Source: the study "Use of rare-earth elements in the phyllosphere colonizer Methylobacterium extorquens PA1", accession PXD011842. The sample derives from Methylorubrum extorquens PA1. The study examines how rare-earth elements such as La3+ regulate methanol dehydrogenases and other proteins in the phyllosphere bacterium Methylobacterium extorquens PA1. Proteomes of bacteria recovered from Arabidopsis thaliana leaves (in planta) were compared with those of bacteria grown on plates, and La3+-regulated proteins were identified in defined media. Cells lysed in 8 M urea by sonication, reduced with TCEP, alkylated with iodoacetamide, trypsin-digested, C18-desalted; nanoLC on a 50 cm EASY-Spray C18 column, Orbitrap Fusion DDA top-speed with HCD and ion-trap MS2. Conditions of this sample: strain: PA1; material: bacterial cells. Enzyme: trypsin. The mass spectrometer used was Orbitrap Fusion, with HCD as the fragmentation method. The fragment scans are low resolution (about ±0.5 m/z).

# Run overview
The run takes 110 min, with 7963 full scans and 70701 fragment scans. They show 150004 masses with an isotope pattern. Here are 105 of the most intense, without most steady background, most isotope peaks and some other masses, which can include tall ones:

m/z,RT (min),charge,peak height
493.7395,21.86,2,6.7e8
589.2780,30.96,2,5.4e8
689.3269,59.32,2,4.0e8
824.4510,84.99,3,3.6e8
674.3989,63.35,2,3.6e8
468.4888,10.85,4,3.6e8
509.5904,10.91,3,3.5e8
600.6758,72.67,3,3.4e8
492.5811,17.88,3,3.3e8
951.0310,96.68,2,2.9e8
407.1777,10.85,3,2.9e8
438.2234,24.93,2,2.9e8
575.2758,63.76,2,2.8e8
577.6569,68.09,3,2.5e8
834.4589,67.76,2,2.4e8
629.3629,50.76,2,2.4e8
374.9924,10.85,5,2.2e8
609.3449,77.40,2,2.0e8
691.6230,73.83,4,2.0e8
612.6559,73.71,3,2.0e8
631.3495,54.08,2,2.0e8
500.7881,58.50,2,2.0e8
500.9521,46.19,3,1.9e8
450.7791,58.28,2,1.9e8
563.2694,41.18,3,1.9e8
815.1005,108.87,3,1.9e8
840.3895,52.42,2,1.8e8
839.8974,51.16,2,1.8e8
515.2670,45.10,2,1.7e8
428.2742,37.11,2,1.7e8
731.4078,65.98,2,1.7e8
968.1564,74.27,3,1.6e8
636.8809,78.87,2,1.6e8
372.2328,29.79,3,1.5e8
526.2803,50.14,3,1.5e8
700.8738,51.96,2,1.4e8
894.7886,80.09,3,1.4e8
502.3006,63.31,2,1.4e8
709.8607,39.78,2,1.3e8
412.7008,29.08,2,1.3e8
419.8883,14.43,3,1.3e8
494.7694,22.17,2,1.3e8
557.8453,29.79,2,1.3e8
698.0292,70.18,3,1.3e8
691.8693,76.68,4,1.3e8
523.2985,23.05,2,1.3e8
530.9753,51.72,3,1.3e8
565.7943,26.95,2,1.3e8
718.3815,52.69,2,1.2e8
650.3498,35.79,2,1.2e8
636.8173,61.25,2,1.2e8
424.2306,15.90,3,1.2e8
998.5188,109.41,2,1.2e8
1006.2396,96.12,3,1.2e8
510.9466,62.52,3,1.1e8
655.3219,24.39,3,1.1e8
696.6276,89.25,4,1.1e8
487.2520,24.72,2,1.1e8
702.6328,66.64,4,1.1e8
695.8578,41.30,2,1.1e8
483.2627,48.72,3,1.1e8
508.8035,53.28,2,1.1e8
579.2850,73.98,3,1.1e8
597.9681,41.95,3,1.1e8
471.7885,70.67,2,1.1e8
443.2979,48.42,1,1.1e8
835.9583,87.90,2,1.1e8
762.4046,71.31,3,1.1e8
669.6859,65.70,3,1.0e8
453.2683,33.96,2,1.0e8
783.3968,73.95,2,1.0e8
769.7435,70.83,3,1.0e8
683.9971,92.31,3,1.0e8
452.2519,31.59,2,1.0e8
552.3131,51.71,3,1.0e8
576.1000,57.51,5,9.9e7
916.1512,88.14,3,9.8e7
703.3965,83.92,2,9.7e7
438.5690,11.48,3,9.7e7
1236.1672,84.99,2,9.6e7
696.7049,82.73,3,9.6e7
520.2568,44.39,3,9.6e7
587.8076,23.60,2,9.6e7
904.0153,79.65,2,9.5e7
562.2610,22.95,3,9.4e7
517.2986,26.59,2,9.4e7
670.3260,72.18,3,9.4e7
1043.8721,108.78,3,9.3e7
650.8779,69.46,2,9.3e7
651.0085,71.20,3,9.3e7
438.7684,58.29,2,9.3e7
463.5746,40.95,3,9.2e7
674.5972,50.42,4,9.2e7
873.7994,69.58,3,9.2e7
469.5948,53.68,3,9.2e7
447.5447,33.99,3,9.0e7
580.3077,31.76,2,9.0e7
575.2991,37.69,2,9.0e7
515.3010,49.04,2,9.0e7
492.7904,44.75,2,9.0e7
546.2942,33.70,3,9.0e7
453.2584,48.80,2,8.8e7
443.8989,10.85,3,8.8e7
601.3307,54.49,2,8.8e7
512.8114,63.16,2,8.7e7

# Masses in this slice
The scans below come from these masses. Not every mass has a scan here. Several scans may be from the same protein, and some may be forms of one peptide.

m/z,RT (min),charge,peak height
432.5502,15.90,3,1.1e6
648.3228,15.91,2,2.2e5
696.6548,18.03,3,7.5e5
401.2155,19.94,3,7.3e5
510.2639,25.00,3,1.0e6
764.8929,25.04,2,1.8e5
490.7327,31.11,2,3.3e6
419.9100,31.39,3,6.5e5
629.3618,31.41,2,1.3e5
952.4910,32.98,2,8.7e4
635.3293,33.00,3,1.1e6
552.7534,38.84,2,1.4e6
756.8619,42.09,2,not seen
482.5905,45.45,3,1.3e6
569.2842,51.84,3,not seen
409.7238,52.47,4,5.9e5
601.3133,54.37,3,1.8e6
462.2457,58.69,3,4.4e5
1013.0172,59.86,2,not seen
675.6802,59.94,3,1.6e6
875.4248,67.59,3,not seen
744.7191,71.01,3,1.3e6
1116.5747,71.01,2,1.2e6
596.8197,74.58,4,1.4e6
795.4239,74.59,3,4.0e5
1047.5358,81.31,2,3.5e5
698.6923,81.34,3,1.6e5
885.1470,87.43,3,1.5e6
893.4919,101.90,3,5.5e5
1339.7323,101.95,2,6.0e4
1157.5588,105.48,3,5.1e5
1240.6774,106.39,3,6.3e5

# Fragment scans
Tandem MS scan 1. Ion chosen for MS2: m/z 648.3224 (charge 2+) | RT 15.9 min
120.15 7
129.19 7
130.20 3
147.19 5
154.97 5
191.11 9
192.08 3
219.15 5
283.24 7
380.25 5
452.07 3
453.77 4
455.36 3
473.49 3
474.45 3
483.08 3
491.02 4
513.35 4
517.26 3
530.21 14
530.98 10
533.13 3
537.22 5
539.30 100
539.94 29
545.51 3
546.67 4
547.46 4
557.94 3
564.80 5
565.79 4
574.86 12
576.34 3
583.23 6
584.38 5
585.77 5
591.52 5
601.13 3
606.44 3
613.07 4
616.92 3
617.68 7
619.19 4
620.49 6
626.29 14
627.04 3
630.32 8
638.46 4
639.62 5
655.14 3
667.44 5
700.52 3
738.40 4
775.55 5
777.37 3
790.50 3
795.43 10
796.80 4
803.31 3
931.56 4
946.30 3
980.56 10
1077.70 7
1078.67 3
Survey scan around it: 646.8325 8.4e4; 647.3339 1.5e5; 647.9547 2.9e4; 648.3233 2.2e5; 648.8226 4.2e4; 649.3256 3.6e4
Assigned peaks: y1-H2O 129.19, y1 147.19, a2 191.11, b2 219.15, y11(2+) 539.30, y12(2+) 574.86, y6 667.44, y7 738.40, y8-H2O 777.37, y8 795.43, y10 980.56, y11 1077.70, y11 iso1 1078.67
Top hit: FAPGQGAGDGYKK (confidence 0.98)
Source protein: Phytoene desaturase (Phytoene dehydrogenase) (ctrI, A0A2N9ANX6, Methylorubrum extorquens)

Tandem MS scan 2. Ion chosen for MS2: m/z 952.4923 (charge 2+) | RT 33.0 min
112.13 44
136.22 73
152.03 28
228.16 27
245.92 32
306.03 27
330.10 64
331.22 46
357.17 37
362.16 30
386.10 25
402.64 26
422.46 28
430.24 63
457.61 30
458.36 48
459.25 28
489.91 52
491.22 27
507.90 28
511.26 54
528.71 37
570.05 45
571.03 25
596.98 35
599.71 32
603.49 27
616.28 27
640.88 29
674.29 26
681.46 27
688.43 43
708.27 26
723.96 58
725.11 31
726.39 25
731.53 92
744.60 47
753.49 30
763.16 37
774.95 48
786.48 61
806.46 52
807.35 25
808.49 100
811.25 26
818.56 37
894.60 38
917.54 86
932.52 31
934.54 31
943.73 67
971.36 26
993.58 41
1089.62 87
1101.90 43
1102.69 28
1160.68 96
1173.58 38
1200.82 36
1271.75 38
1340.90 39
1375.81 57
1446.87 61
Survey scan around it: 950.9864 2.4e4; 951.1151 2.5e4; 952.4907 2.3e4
Assigned peaks: b3-H2O 228.16, y4 362.16, b5 458.36, y11-H2O(2+) 507.90, y6 603.49, b7 616.28, y15(2+) 688.43, y16(2+) 723.96, b8-H2O 726.39, y8 731.53, b8 744.60, y10 917.54, p-H2O(2+) 943.73, y12 1089.62, y13 1160.68, b13 1173.58, y15 1375.81, y16 1446.87
Top hit: TSGLVASQAGDADGAIKGSAK (confidence 0.99)
Source protein: Twin-arginine translocation pathway signal protein (BK022_15520, A0A1S1P4H0, Methylorubrum extorquens)

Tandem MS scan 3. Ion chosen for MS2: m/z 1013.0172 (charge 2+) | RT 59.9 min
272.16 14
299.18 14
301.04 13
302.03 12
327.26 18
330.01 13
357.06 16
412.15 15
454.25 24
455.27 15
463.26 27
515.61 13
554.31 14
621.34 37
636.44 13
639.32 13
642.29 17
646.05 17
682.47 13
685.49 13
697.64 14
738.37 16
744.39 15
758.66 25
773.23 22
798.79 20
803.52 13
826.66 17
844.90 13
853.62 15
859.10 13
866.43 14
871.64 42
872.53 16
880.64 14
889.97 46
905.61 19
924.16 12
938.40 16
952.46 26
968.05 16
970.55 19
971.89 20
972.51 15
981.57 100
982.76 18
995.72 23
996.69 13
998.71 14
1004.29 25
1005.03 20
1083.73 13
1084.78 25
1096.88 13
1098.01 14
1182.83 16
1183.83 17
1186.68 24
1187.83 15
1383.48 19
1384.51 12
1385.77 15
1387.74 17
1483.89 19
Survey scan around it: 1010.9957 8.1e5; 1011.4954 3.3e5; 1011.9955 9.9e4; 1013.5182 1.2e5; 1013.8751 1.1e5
Assigned peaks: b4 301.04, b5-H2O 412.15, y5 463.26, y7 621.34, a8 744.39, y9 871.64, y9 iso1 872.53, y10 970.55, p-H2O(2+) 1004.29, y11 1083.73, y12 1182.83, b14-NH3 1387.74
Top hit: GADGEIDNAVLVLHGTTGTGK (confidence 0.90)
Source protein: Putative hydrolase (TK0001_1400, A0A1P8QPI9, Methylorubrum extorquens)

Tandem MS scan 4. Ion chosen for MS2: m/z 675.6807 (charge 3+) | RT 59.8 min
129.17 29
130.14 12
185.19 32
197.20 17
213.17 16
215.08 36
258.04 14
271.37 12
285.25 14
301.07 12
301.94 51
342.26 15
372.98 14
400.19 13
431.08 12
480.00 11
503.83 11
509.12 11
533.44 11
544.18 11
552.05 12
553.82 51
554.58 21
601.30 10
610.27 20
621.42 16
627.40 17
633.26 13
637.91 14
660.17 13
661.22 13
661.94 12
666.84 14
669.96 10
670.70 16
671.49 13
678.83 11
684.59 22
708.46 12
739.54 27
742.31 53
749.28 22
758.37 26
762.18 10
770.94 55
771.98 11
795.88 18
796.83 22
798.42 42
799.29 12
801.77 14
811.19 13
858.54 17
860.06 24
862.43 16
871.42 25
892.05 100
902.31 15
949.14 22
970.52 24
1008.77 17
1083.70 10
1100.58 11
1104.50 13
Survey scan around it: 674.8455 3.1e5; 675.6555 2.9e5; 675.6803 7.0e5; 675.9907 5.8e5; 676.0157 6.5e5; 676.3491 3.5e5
Same neutral mass as scan 3, at another charge and at about the same time. Shared peaks include scan 3's b4, y7, y9, y10 and y11.
Assigned peaks: b2 or y1-H2O 129.17, b4 301.07, y7 621.42, y13(2+) 627.40, y19(3+) 633.26, p-H2O(3+) 669.96, y14(2+) 684.59, y15(2+) 742.31, y8 758.37, y16(2+) 798.42, y9 871.42, y19(2+) 949.14, y10 970.52, y11 1083.70
Top hit: GADGEIDNAVLVLHGTTGTGK (confidence 0.99)
Source protein: Putative hydrolase (TK0001_1400, A0A1P8QPI9, Methylorubrum extorquens)

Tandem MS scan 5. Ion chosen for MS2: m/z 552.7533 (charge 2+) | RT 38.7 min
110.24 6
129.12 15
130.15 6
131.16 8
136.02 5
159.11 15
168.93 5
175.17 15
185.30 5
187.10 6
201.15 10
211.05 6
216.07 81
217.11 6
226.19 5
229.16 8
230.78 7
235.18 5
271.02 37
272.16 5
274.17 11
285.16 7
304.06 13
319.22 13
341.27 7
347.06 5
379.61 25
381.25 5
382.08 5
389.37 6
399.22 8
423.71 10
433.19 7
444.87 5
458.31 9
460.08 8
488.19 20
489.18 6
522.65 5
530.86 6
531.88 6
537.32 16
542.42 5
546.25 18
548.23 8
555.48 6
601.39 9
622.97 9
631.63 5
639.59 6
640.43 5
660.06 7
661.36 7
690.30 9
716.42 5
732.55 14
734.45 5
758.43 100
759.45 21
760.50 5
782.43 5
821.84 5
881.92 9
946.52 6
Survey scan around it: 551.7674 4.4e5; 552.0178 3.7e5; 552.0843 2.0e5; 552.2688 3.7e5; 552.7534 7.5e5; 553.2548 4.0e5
Assigned peaks: a2 131.16, b2 159.11, y1 175.17, b3 216.07, y2 304.06, a4 319.22, b4 347.06, y6(2+) 379.61, y3 433.19, y4 546.25, y5 661.36, y6 758.43, y6 iso1 759.45, y8 946.52
Top hit: TGGMPDLEER (confidence 0.99)
Source protein: Phytoene desaturase (Phytoene dehydrogenase) (ctrI, A0A2N9ANX6, Methylorubrum extorquens)

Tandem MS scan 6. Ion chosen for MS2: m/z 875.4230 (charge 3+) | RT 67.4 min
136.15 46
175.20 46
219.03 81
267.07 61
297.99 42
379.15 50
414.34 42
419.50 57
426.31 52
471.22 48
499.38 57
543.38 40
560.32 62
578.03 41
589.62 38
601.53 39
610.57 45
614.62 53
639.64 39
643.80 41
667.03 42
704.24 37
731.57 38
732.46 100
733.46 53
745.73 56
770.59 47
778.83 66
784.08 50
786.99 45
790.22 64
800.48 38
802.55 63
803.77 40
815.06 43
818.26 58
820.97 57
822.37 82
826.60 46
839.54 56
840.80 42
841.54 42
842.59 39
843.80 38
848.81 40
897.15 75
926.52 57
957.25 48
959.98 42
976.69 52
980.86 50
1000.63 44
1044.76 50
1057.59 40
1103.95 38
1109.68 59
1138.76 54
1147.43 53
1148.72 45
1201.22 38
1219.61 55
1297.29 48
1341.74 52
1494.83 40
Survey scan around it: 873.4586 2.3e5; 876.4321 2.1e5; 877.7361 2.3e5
Assigned peaks: imm Y 136.15, y1 175.20, b5 499.38, y15(3+) 614.62, y6 732.46, y6 iso1 733.46, y13(2+) 790.22, b14(2+) or y20(3+) 818.26
Top hit: DGVVQERNFDSYQPTRISEMPR (confidence 0.30); else other (confidence 0.70)
Source protein: Twin-arginine translocation pathway signal protein (BK022_15520, A0A1S1P4H0, Methylorubrum extorquens), if the peptide is right

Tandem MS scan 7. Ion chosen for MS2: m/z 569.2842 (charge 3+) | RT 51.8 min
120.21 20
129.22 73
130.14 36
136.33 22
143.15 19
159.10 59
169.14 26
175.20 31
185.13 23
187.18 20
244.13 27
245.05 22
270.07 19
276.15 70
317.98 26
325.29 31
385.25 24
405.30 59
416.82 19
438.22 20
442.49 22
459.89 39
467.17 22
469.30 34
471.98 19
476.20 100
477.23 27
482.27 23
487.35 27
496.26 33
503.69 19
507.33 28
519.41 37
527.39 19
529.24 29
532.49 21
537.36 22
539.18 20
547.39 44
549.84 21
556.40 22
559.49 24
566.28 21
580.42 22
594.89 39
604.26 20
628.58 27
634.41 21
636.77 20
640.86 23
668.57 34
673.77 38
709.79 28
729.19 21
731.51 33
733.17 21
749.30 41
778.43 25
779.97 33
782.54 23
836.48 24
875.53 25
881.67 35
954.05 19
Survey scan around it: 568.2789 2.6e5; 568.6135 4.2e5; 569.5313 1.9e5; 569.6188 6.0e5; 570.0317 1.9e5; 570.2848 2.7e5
Assigned peaks: imm W 159.10, y1 175.20, y2 276.15, y6(2+) 317.98, y3 405.30, b4 442.49, y4 476.20, y4 iso1 477.23, y5-H2O 529.24, y5 547.39, b10(2+) 580.42, y6 634.41, y7 749.30
Top hit: EALKITWDDSAAETR (confidence 0.99)
Source protein: Twin-arginine translocation pathway signal protein (BK022_15520, A0A1S1P4H0, Methylorubrum extorquens)

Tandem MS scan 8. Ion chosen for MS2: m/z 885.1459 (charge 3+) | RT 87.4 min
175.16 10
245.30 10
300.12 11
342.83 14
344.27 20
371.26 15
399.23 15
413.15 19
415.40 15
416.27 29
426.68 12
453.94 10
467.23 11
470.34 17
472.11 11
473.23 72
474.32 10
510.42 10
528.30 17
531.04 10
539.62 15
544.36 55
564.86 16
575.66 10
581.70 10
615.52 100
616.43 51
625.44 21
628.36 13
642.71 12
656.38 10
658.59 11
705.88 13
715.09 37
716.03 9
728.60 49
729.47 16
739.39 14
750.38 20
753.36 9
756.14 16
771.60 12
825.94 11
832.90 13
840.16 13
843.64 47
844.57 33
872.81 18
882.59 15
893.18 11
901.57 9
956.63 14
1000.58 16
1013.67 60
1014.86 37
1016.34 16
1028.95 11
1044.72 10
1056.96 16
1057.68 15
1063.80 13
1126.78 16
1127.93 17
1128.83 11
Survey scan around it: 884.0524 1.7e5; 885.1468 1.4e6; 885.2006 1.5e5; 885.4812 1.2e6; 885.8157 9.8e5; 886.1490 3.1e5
Assigned peaks: y1 175.16, b4 415.40, y3 416.27, y4 473.23, y4 iso1 474.32, b5-H2O 510.42, b5 528.30, y5 544.36, y6 615.52, y6 iso1 616.43, b7 656.38, b14(2+) 715.09, y7 728.60, y7 iso1 729.47, b8-H2O 739.39, y8 843.64, y8 iso1 844.57, y9 956.63, y10 1013.67, y10 iso1 1014.86, y21(2+) 1063.80, y11 1126.78
Top hit: LATELGATMKPADEVLGLDIAAGQLR (confidence 0.99)
Source protein: Phytoene desaturase (Phytoene dehydrogenase) (ctrI, A0A2N9ANX6, Methylorubrum extorquens)

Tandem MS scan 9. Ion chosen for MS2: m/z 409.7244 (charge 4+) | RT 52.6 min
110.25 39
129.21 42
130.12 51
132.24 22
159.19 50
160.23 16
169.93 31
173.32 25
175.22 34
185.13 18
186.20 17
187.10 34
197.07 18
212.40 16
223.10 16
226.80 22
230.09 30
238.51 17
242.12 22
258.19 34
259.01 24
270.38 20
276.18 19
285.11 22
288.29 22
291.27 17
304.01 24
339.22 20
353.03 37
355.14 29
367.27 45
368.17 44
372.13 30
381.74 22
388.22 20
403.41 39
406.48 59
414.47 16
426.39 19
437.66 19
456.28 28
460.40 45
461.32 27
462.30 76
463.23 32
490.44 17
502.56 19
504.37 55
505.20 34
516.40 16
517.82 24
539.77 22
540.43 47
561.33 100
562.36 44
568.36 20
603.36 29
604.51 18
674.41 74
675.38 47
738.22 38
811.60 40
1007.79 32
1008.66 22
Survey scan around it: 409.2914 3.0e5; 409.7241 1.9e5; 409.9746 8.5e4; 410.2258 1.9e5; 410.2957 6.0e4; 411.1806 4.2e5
Assigned peaks: imm H 110.25, imm W 159.19, y1 175.22, a2 230.09, b2 258.19, y2 276.18, y6(2+) 406.48, y12(3+) 460.40, y3 462.30, y3 iso1 463.23, y8(2+) 504.37, y9(2+) 539.77, y4 561.33, y4 iso1 562.36, y5 674.41, y6 811.60
Top hit: AWDGKAPVHLVWTR (confidence 0.99)
Source protein: Twin-arginine translocation pathway signal protein (BK022_15520, A0A1S1P4H0, Methylorubrum extorquens)

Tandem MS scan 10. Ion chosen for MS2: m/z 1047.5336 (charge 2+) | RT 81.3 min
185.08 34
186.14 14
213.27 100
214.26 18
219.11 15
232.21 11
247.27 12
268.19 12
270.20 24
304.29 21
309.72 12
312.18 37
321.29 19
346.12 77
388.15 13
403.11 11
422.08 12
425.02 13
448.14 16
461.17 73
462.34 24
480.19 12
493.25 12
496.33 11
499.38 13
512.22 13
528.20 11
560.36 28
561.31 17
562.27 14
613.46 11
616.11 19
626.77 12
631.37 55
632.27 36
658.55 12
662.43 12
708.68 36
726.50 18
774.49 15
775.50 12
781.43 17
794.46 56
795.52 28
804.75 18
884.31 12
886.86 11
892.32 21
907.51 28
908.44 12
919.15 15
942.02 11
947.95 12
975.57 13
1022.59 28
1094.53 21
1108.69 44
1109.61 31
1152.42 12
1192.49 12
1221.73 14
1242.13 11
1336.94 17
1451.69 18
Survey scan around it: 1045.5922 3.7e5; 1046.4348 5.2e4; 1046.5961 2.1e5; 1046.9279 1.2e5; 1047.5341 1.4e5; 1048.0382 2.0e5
Assigned peaks: a2 185.08, b2 213.27, y2 232.21, b3 312.18, y4 346.12, y5 461.17, y5 iso1 462.34, y6 560.36, y7 631.37, y8 794.46, y8 iso1 795.52, y17(2+) 892.32, y9 907.51, y9 iso1 908.44, y11 1108.69, y11 iso1 1109.61, y12 1221.73
Top hit: VIVFGQDNLSNIYAVDGGGR (confidence 0.99)
Source protein: Polysaccharide export protein (KEC54_10500, A0AAX3WK22, Methylorubrum extorquens)

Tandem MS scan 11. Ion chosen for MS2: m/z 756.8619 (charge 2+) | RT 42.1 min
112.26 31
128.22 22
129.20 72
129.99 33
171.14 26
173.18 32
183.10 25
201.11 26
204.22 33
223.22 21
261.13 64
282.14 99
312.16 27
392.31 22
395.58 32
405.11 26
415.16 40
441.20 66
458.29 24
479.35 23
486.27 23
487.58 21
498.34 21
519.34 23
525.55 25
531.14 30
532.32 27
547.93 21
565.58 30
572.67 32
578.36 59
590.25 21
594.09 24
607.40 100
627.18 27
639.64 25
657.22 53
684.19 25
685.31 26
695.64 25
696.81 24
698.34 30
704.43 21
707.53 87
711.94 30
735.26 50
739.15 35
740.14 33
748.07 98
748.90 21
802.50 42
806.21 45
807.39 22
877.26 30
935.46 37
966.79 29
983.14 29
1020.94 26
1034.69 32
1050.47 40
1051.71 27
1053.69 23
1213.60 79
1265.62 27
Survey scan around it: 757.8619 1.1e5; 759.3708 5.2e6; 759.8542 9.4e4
Assigned peaks: y1-H2O 129.20, a2 173.18, b2-H2O 183.10, b2 201.11, y2 204.22, y3 261.13, b3-H2O 282.14, y4 392.31, y5 or b5 578.36, y10(2+) 607.40, y12(2+) 707.53, p-H2O(2+) 748.07, b7-H2O 802.50, y7 807.39, y8 935.46, y9 1050.47, y10 1213.60
Top hit: VTVYDKNDWMGGK (confidence 0.99)
Source protein: Phytoene desaturase (Phytoene dehydrogenase) (ctrI, A0A2N9ANX6, Methylorubrum extorquens)

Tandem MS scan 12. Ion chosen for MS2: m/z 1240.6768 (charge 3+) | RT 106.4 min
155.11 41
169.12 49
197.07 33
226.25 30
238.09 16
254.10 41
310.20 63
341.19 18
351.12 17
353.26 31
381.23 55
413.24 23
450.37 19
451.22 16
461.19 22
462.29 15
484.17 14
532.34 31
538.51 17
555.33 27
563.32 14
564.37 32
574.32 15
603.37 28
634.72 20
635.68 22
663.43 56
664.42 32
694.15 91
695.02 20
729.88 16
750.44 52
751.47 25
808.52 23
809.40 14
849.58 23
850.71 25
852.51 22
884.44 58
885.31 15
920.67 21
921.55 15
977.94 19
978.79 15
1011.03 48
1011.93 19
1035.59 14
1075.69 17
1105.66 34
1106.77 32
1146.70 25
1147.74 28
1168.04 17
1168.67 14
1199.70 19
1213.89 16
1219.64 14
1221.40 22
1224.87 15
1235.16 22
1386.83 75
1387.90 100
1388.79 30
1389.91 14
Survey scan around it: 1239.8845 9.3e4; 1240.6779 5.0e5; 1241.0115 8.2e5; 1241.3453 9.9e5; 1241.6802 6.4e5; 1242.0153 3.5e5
Assigned peaks: b4(2+) 226.25, y4 or y9(2+) 461.19, y5 532.34, b10(2+) 538.51, b5 564.37, y6 603.37, b6 663.43, b6 iso1 664.42, y14(2+) 694.15, y7 750.44, y7 iso1 751.47, y8 849.58, y9 920.67, y9 iso1 921.55, b20(2+) 977.94, y21(2+) 1011.03, y11 1105.66, b11 1146.70, b24(2+) 1168.04, y14 1386.83
Top hit: VDVHIVPSEVAPTGIGEPGVPVLAPAIANAVFAATGQR (confidence 0.90)
Source protein: Twin-arginine translocation pathway signal protein (BK022_15520, A0A1S1P4H0, Methylorubrum extorquens)

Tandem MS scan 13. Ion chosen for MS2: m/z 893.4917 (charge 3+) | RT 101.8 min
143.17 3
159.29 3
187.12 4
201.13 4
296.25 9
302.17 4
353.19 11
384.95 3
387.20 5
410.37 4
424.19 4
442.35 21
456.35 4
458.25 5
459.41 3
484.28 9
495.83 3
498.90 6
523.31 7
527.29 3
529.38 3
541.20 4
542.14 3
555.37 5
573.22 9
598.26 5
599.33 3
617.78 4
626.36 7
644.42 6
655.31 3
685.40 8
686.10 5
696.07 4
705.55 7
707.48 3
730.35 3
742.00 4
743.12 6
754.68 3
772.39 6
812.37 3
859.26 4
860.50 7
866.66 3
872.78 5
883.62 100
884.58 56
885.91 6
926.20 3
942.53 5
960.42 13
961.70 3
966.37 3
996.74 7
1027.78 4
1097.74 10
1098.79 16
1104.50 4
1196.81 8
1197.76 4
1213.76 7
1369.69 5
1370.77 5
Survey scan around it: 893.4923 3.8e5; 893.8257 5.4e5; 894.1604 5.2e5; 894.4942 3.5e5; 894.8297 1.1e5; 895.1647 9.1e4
Assigned peaks: a2 159.29, b2 187.12, b3 302.17, y9(2+) 442.35, y4 458.25, b5-H2O 484.28, y10(2+) 498.90, y5 529.38, b6-H2O 555.37, b6 573.22, b7-H2O 626.36, b7 644.42, y7 or b15(2+) 685.40, b16(2+) 742.00, b8 772.39, y9-NH3 866.66, y9 883.62, y9 iso1 884.58, b10-H2O 942.53, b10 960.42, y10 996.74, y11 1097.74, y12 1196.81, y12 iso1 1197.76, b13 1213.76, b15 1369.69, b15 iso1 1370.77
Top hit: SVDAEAAQGMPGVVGIVTIPTGVAVIAR (confidence 0.99)
Source protein: Twin-arginine translocation pathway signal protein (BK022_15520, A0A1S1P4H0, Methylorubrum extorquens)

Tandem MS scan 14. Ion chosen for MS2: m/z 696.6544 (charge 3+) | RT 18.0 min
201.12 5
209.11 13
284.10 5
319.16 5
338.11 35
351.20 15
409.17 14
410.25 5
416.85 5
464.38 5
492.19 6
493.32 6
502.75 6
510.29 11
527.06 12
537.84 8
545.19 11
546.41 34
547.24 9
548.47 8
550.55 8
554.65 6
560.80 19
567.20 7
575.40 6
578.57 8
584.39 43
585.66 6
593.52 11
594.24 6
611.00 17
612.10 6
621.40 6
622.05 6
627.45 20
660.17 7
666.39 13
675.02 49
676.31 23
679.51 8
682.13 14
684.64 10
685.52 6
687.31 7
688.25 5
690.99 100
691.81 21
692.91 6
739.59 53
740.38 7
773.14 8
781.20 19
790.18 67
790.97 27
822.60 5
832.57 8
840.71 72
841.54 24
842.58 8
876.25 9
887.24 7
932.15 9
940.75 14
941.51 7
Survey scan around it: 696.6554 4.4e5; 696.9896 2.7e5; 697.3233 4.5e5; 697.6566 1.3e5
Assigned peaks: b2 209.11, y3 319.16, b3 338.11, y6(2+) 351.20, b4 409.17, b4 iso1 410.25, b5-H2O 492.19, y9(2+) 502.75, b5 510.29, y14(3+) 527.06, y5 545.19, y10(2+) 546.41, y15(3+) 560.80, y16(3+) 584.39, b6-NH3 594.24, y11(2+) 611.00, y17(3+) 627.45, y12(2+) 675.02, p-H2O(3+) 690.99, y13(2+) 739.59, y14(2+) 790.18, y15(2+) 840.71, y16(2+) or b16-H2O(2+) 876.25, y17(2+) 940.75
Top hit: (pyro)-QPEATTEKESSSERPEGSR (confidence 0.99)
Source protein: Putative hydrolase (TK0001_1400, A0A1P8QPI9, Methylorubrum extorquens)

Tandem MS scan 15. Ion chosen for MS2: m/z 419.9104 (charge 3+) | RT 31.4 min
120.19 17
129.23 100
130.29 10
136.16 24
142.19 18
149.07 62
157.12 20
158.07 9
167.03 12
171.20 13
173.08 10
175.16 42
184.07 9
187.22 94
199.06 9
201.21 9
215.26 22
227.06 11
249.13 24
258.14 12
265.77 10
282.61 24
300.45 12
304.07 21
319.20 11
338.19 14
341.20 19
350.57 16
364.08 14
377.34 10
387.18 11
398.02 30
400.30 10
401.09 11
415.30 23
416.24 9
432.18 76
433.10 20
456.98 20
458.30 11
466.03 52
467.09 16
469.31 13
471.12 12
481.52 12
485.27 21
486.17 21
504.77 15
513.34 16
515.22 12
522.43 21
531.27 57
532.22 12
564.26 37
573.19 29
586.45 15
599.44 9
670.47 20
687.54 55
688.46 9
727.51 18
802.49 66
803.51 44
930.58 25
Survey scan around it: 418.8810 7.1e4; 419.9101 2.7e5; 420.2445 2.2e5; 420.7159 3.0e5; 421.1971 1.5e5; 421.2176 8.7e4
Assigned peaks: y1-H2O 157.12, y1 175.16, a2 187.22, b2 215.26, y2 304.07, y3-NH3 415.30, y3 432.18, y3 iso1 433.10, y8(2+) 466.03, y4-H2O or y9-H2O(2+) 513.34, y9(2+) 522.43, y4 531.27, y4 iso1 532.22, y10(2+) 573.19, y6 687.54, y6 iso1 688.46, b7 727.51, y7 802.49, y7 iso1 803.51, y8 930.58
Top hit: ITLKDGVVQER (confidence 0.99)
Source protein: Twin-arginine translocation pathway signal protein (BK022_15520, A0A1S1P4H0, Methylorubrum extorquens)

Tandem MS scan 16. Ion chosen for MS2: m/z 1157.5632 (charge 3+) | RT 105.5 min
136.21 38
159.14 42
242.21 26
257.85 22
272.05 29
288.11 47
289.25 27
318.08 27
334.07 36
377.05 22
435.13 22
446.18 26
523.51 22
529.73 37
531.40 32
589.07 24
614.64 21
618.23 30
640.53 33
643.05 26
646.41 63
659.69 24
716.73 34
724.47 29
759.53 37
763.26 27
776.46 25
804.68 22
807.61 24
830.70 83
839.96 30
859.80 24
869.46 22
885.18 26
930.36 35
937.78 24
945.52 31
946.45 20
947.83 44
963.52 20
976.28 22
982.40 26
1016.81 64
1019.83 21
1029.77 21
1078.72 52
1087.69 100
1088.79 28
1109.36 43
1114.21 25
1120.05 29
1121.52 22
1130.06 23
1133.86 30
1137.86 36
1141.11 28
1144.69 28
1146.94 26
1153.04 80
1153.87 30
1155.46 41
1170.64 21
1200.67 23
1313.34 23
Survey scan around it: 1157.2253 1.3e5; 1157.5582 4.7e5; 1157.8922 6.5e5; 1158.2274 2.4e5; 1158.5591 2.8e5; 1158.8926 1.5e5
Assigned peaks: imm Y 136.21, imm W 159.14, y4 531.40, y5 646.41, b16(2+) 724.47, y6 759.53, y7 or b18-H2O(2+) 830.70, y17-H2O(2+) 937.78, y8 945.52, y8 iso1 946.45, y10 1087.69, y10 iso1 1088.79, b13-H2O 1144.69, y11 1200.67
Top hit: GLYLAGGAAHPGPGMPMVMMSGWIAADALDQDLR isolated at M+1 (confidence 0.90)
Source protein: Phytoene desaturase (Phytoene dehydrogenase) (ctrI, A0A2N9ANX6, Methylorubrum extorquens)

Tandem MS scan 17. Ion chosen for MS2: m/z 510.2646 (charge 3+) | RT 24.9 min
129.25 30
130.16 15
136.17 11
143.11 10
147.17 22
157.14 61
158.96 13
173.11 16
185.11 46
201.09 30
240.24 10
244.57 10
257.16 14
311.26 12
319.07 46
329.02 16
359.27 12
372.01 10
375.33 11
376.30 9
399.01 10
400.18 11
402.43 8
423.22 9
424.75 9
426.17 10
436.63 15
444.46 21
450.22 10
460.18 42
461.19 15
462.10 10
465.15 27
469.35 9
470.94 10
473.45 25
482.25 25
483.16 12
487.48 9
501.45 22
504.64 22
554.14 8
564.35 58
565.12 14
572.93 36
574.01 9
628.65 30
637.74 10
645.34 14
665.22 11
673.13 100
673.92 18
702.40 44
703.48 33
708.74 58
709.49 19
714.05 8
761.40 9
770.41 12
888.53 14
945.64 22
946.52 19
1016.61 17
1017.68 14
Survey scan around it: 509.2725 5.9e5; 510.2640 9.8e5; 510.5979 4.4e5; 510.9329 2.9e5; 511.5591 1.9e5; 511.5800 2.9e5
Assigned peaks: y1 147.17, a2 157.14, imm W 158.96, b2 185.11, y4 460.18, y4 iso1 461.19, y9(2+) 473.45, p-H2O(3+) 504.64, y11(2+) 572.93, y12(2+) 637.74, y6 645.34, y13(2+) 673.13, y7 702.40, y14(2+) 708.74, y8 888.53, y9 945.64, y10 1016.61, y10 iso1 1017.68
Top hit: LAAEQAGWGGKPSEK (confidence 0.99)
Source protein: Twin-arginine translocation pathway signal protein (BK022_15520, A0A1S1P4H0, Methylorubrum extorquens)

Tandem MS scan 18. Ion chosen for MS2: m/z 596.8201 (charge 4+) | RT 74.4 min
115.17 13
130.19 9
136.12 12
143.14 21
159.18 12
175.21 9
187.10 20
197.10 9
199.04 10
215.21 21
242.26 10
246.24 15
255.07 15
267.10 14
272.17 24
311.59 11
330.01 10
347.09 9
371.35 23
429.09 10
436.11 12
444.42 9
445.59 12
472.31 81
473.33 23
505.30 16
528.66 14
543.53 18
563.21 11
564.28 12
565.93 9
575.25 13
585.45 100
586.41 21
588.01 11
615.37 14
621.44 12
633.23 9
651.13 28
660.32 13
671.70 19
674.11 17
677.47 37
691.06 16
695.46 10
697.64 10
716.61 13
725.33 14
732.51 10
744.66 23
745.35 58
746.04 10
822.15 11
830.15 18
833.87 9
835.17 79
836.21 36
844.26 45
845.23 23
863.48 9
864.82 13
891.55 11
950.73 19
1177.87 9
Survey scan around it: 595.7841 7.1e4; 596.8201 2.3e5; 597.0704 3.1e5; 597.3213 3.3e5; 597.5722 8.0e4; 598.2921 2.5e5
Assigned peaks: a2 115.17, b2 143.14, y1 175.21, b3 242.26, y2 272.17, y3 371.35, y4 472.31, y4 iso1 473.33, y5 585.45, y5 iso1 586.41, b6 621.44, b12(2+) 651.13, y12(2+) 674.11, y18(3+) 677.47, b13(2+) 716.61, b14(2+) 745.35, b16-H2O(2+) 835.17, b16(2+) 844.26, b17-H2O(2+) 891.55
Top hit: AAVLHEGGFRFDMGPTILTVPR (confidence 0.99)
Source protein: Phytoene desaturase (Phytoene dehydrogenase) (ctrI, A0A2N9ANX6, Methylorubrum extorquens)

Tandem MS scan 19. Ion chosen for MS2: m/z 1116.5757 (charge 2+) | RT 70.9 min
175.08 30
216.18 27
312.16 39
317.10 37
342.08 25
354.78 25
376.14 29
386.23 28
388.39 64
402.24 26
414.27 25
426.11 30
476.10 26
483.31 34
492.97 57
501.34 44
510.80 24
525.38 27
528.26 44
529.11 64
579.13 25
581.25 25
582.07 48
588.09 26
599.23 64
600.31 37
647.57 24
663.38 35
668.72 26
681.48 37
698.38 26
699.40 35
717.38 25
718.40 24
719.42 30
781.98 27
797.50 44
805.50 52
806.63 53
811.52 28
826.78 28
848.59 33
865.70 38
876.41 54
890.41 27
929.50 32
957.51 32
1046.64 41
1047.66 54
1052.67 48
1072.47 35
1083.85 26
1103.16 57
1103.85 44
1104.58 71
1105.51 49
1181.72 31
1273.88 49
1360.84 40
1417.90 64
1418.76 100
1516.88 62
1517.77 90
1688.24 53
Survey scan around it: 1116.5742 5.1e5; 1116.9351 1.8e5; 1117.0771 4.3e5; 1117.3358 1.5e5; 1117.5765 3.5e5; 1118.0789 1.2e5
Assigned peaks: y1 175.08, b2 216.18, y3 317.10, b4-H2O 342.08, y4 388.39, b6-H2O 528.26, y6 647.57, b8-H2O 698.38, b8-NH3 699.40, b9-H2O 797.50, y8 805.50, y9 876.41, y11 1046.64, y12 1103.85, y14 1273.88, y15 1360.84, y16 1417.90, y17 1516.88
Top hit: SQGSSVAVVGSGLGGLASAC(cam)VAAAR (confidence 0.99)
Source protein: Phytoene desaturase (Phytoene dehydrogenase) (ctrI, A0A2N9ANX6, Methylorubrum extorquens)

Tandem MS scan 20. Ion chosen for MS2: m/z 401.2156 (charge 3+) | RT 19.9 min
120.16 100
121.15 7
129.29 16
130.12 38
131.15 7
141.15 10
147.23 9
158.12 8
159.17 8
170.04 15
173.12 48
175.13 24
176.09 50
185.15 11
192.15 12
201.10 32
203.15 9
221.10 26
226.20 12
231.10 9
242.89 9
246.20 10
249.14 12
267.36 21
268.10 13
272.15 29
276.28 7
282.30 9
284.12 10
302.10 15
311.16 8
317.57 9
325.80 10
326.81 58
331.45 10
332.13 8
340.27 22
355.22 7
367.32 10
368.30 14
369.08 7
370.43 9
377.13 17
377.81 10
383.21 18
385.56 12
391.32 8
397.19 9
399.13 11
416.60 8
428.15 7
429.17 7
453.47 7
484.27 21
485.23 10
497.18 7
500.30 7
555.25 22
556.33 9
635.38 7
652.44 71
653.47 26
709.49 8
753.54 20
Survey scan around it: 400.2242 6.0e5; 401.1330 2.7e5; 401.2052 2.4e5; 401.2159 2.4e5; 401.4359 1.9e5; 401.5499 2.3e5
Assigned peaks: imm F 120.16, y1-NH3 158.12, y1 175.13, y3(2+) 192.15, a2 221.10, b2-H2O 231.10, y4(2+) 242.89, y2 246.20, b2 249.14, y6(2+) 326.81, b3-H2O 332.13, y7(2+) 377.13, y3 383.21, y4 484.27, y5 555.25, y5 iso1 556.33, y6-NH3 635.38, y6 652.44, y6 iso1 653.47, y7 753.54
Top hit: FTTVTPATHAR (confidence 0.99)
Source protein: Class I SAM-dependent methyltransferase (KEC54_13980, A0AAX3WNS5, Methylorubrum extorquens)

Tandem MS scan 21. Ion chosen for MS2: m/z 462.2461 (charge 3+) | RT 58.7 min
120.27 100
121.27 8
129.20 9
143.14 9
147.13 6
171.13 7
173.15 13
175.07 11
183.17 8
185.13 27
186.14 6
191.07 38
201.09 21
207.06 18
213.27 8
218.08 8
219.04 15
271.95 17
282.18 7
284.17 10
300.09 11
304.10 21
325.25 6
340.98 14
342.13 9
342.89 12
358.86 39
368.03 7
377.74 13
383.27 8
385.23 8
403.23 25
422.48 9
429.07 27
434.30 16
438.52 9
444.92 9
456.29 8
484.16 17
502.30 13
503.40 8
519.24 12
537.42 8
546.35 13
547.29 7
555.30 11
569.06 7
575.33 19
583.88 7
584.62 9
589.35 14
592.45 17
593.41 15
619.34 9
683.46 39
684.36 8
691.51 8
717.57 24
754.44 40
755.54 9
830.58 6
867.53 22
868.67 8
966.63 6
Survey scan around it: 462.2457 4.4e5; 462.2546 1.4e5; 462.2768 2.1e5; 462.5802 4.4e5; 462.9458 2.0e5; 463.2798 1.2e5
Assigned peaks: imm F 120.27, y1 175.07, a2 191.07, b2-H2O 201.09, b2 219.04, y2 304.10, y6(2+) 377.74, y7(2+) 434.30, p-H2O(3+) 456.29, y8(2+) 484.16, y9(2+) 519.24, y4 546.35, y10(2+) 583.88, y11(2+) 619.34, y5 683.46, y5 iso1 684.36, y6 754.44, y6 iso1 755.54, y7 867.53, y7 iso1 868.67, y8 966.63
Top hit: FAEAVLAHLEER (confidence 0.99)
Source protein: Class I SAM-dependent methyltransferase (KEC54_13980, A0AAX3WNS5, Methylorubrum extorquens)

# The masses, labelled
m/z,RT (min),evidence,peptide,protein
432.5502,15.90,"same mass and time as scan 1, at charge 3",FAPGQGAGDGYKK,ctrI
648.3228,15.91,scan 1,FAPGQGAGDGYKK,ctrI
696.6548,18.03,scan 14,(pyro)-QPEATTEKESSSERPEGSR,Putative hydrolase (A0A1P8QPI9)
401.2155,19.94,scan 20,FTTVTPATHAR,Class I SAM-dependent methyltransferase (A0AAX3WNS5)
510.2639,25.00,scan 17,LAAEQAGWGGKPSEK,Twin-arginine translocation pathway signal protein (A0A1S1P4H0)
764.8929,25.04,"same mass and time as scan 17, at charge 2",LAAEQAGWGGKPSEK,Twin-arginine translocation pathway signal protein (A0A1S1P4H0)
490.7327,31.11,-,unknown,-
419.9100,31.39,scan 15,ITLKDGVVQER,Twin-arginine translocation pathway signal protein (A0A1S1P4H0)
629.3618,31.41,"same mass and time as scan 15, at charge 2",ITLKDGVVQER,Twin-arginine translocation pathway signal protein (A0A1S1P4H0)
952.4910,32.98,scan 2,TSGLVASQAGDADGAIKGSAK,Twin-arginine translocation pathway signal protein (A0A1S1P4H0)
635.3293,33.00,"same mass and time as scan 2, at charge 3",TSGLVASQAGDADGAIKGSAK,Twin-arginine translocation pathway signal protein (A0A1S1P4H0)
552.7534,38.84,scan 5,TGGMPDLEER,ctrI
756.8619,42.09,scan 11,VTVYDKNDWMGGK,ctrI
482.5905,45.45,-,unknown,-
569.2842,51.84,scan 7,EALKITWDDSAAETR,Twin-arginine translocation pathway signal protein (A0A1S1P4H0)
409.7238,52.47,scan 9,AWDGKAPVHLVWTR,Twin-arginine translocation pathway signal protein (A0A1S1P4H0)
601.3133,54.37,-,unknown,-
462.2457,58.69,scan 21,FAEAVLAHLEER,Class I SAM-dependent methyltransferase (A0AAX3WNS5)
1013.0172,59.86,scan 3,GADGEIDNAVLVLHGTTGTGK,Putative hydrolase (A0A1P8QPI9)
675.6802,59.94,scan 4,GADGEIDNAVLVLHGTTGTGK,Putative hydrolase (A0A1P8QPI9)
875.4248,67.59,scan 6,DGVVQERNFDSYQPTRISEMPR (only a guess),"Twin-arginine translocation pathway signal protein (A0A1S1P4H0), if the peptide is right"
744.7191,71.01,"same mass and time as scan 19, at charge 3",SQGSSVAVVGSGLGGLASAC(cam)VAAAR,ctrI
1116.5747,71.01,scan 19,SQGSSVAVVGSGLGGLASAC(cam)VAAAR,ctrI
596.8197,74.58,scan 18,AAVLHEGGFRFDMGPTILTVPR,ctrI
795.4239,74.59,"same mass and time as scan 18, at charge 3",AAVLHEGGFRFDMGPTILTVPR,ctrI
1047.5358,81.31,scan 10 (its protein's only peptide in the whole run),VIVFGQDNLSNIYAVDGGGR,Polysaccharide export protein (A0AAX3WK22) (rests on one peptide)
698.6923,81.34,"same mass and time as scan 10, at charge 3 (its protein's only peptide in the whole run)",VIVFGQDNLSNIYAVDGGGR,Polysaccharide export protein (A0AAX3WK22) (rests on one peptide)
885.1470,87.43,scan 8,LATELGATMKPADEVLGLDIAAGQLR,ctrI
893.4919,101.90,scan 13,SVDAEAAQGMPGVVGIVTIPTGVAVIAR,Twin-arginine translocation pathway signal protein (A0A1S1P4H0)
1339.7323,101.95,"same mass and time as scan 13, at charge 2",SVDAEAAQGMPGVVGIVTIPTGVAVIAR,Twin-arginine translocation pathway signal protein (A0A1S1P4H0)
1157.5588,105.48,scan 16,GLYLAGGAAHPGPGMPMVMMSGWIAADALDQDLR isolated at M+1,ctrI
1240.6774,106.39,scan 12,VDVHIVPSEVAPTGIGEPGVPVLAPAIANAVFAATGQR,Twin-arginine translocation pathway signal protein (A0A1S1P4H0)

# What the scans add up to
- Scans 1, 5, 8, 11, 16, 18 and 19: 7 peptides of Phytoene desaturase (Phytoene dehydrogenase) (ctrI, A0A2N9ANX6, Methylorubrum extorquens). These scans cover residues 2-26, 30-64, 116-128, 243-268, 412-421 and 468-501 of its 512 residues.
- Scans 2, 7, 9, 12, 13, 15 and 17: 7 peptides of Twin-arginine translocation pathway signal protein (BK022_15520, A0A1S1P4H0, Methylorubrum extorquens). These scans cover residues 248-275, 285-299, 314-334, 423-436, 571-585, 654-664 and 680-717 of its 731 residues. Scan 6 may belong here too.
- Scans 3, 4 and 14: 2 peptides of Putative hydrolase (TK0001_1400, A0A1P8QPI9, Methylorubrum extorquens). These scans cover residues 76-96 and 369-387 of its 387 residues.
- Scans 20 and 21: 2 peptides of Class I SAM-dependent methyltransferase (KEC54_13980, A0AAX3WNS5, Methylorubrum extorquens). These scans cover residues 41-51 and 140-151 of its 341 residues.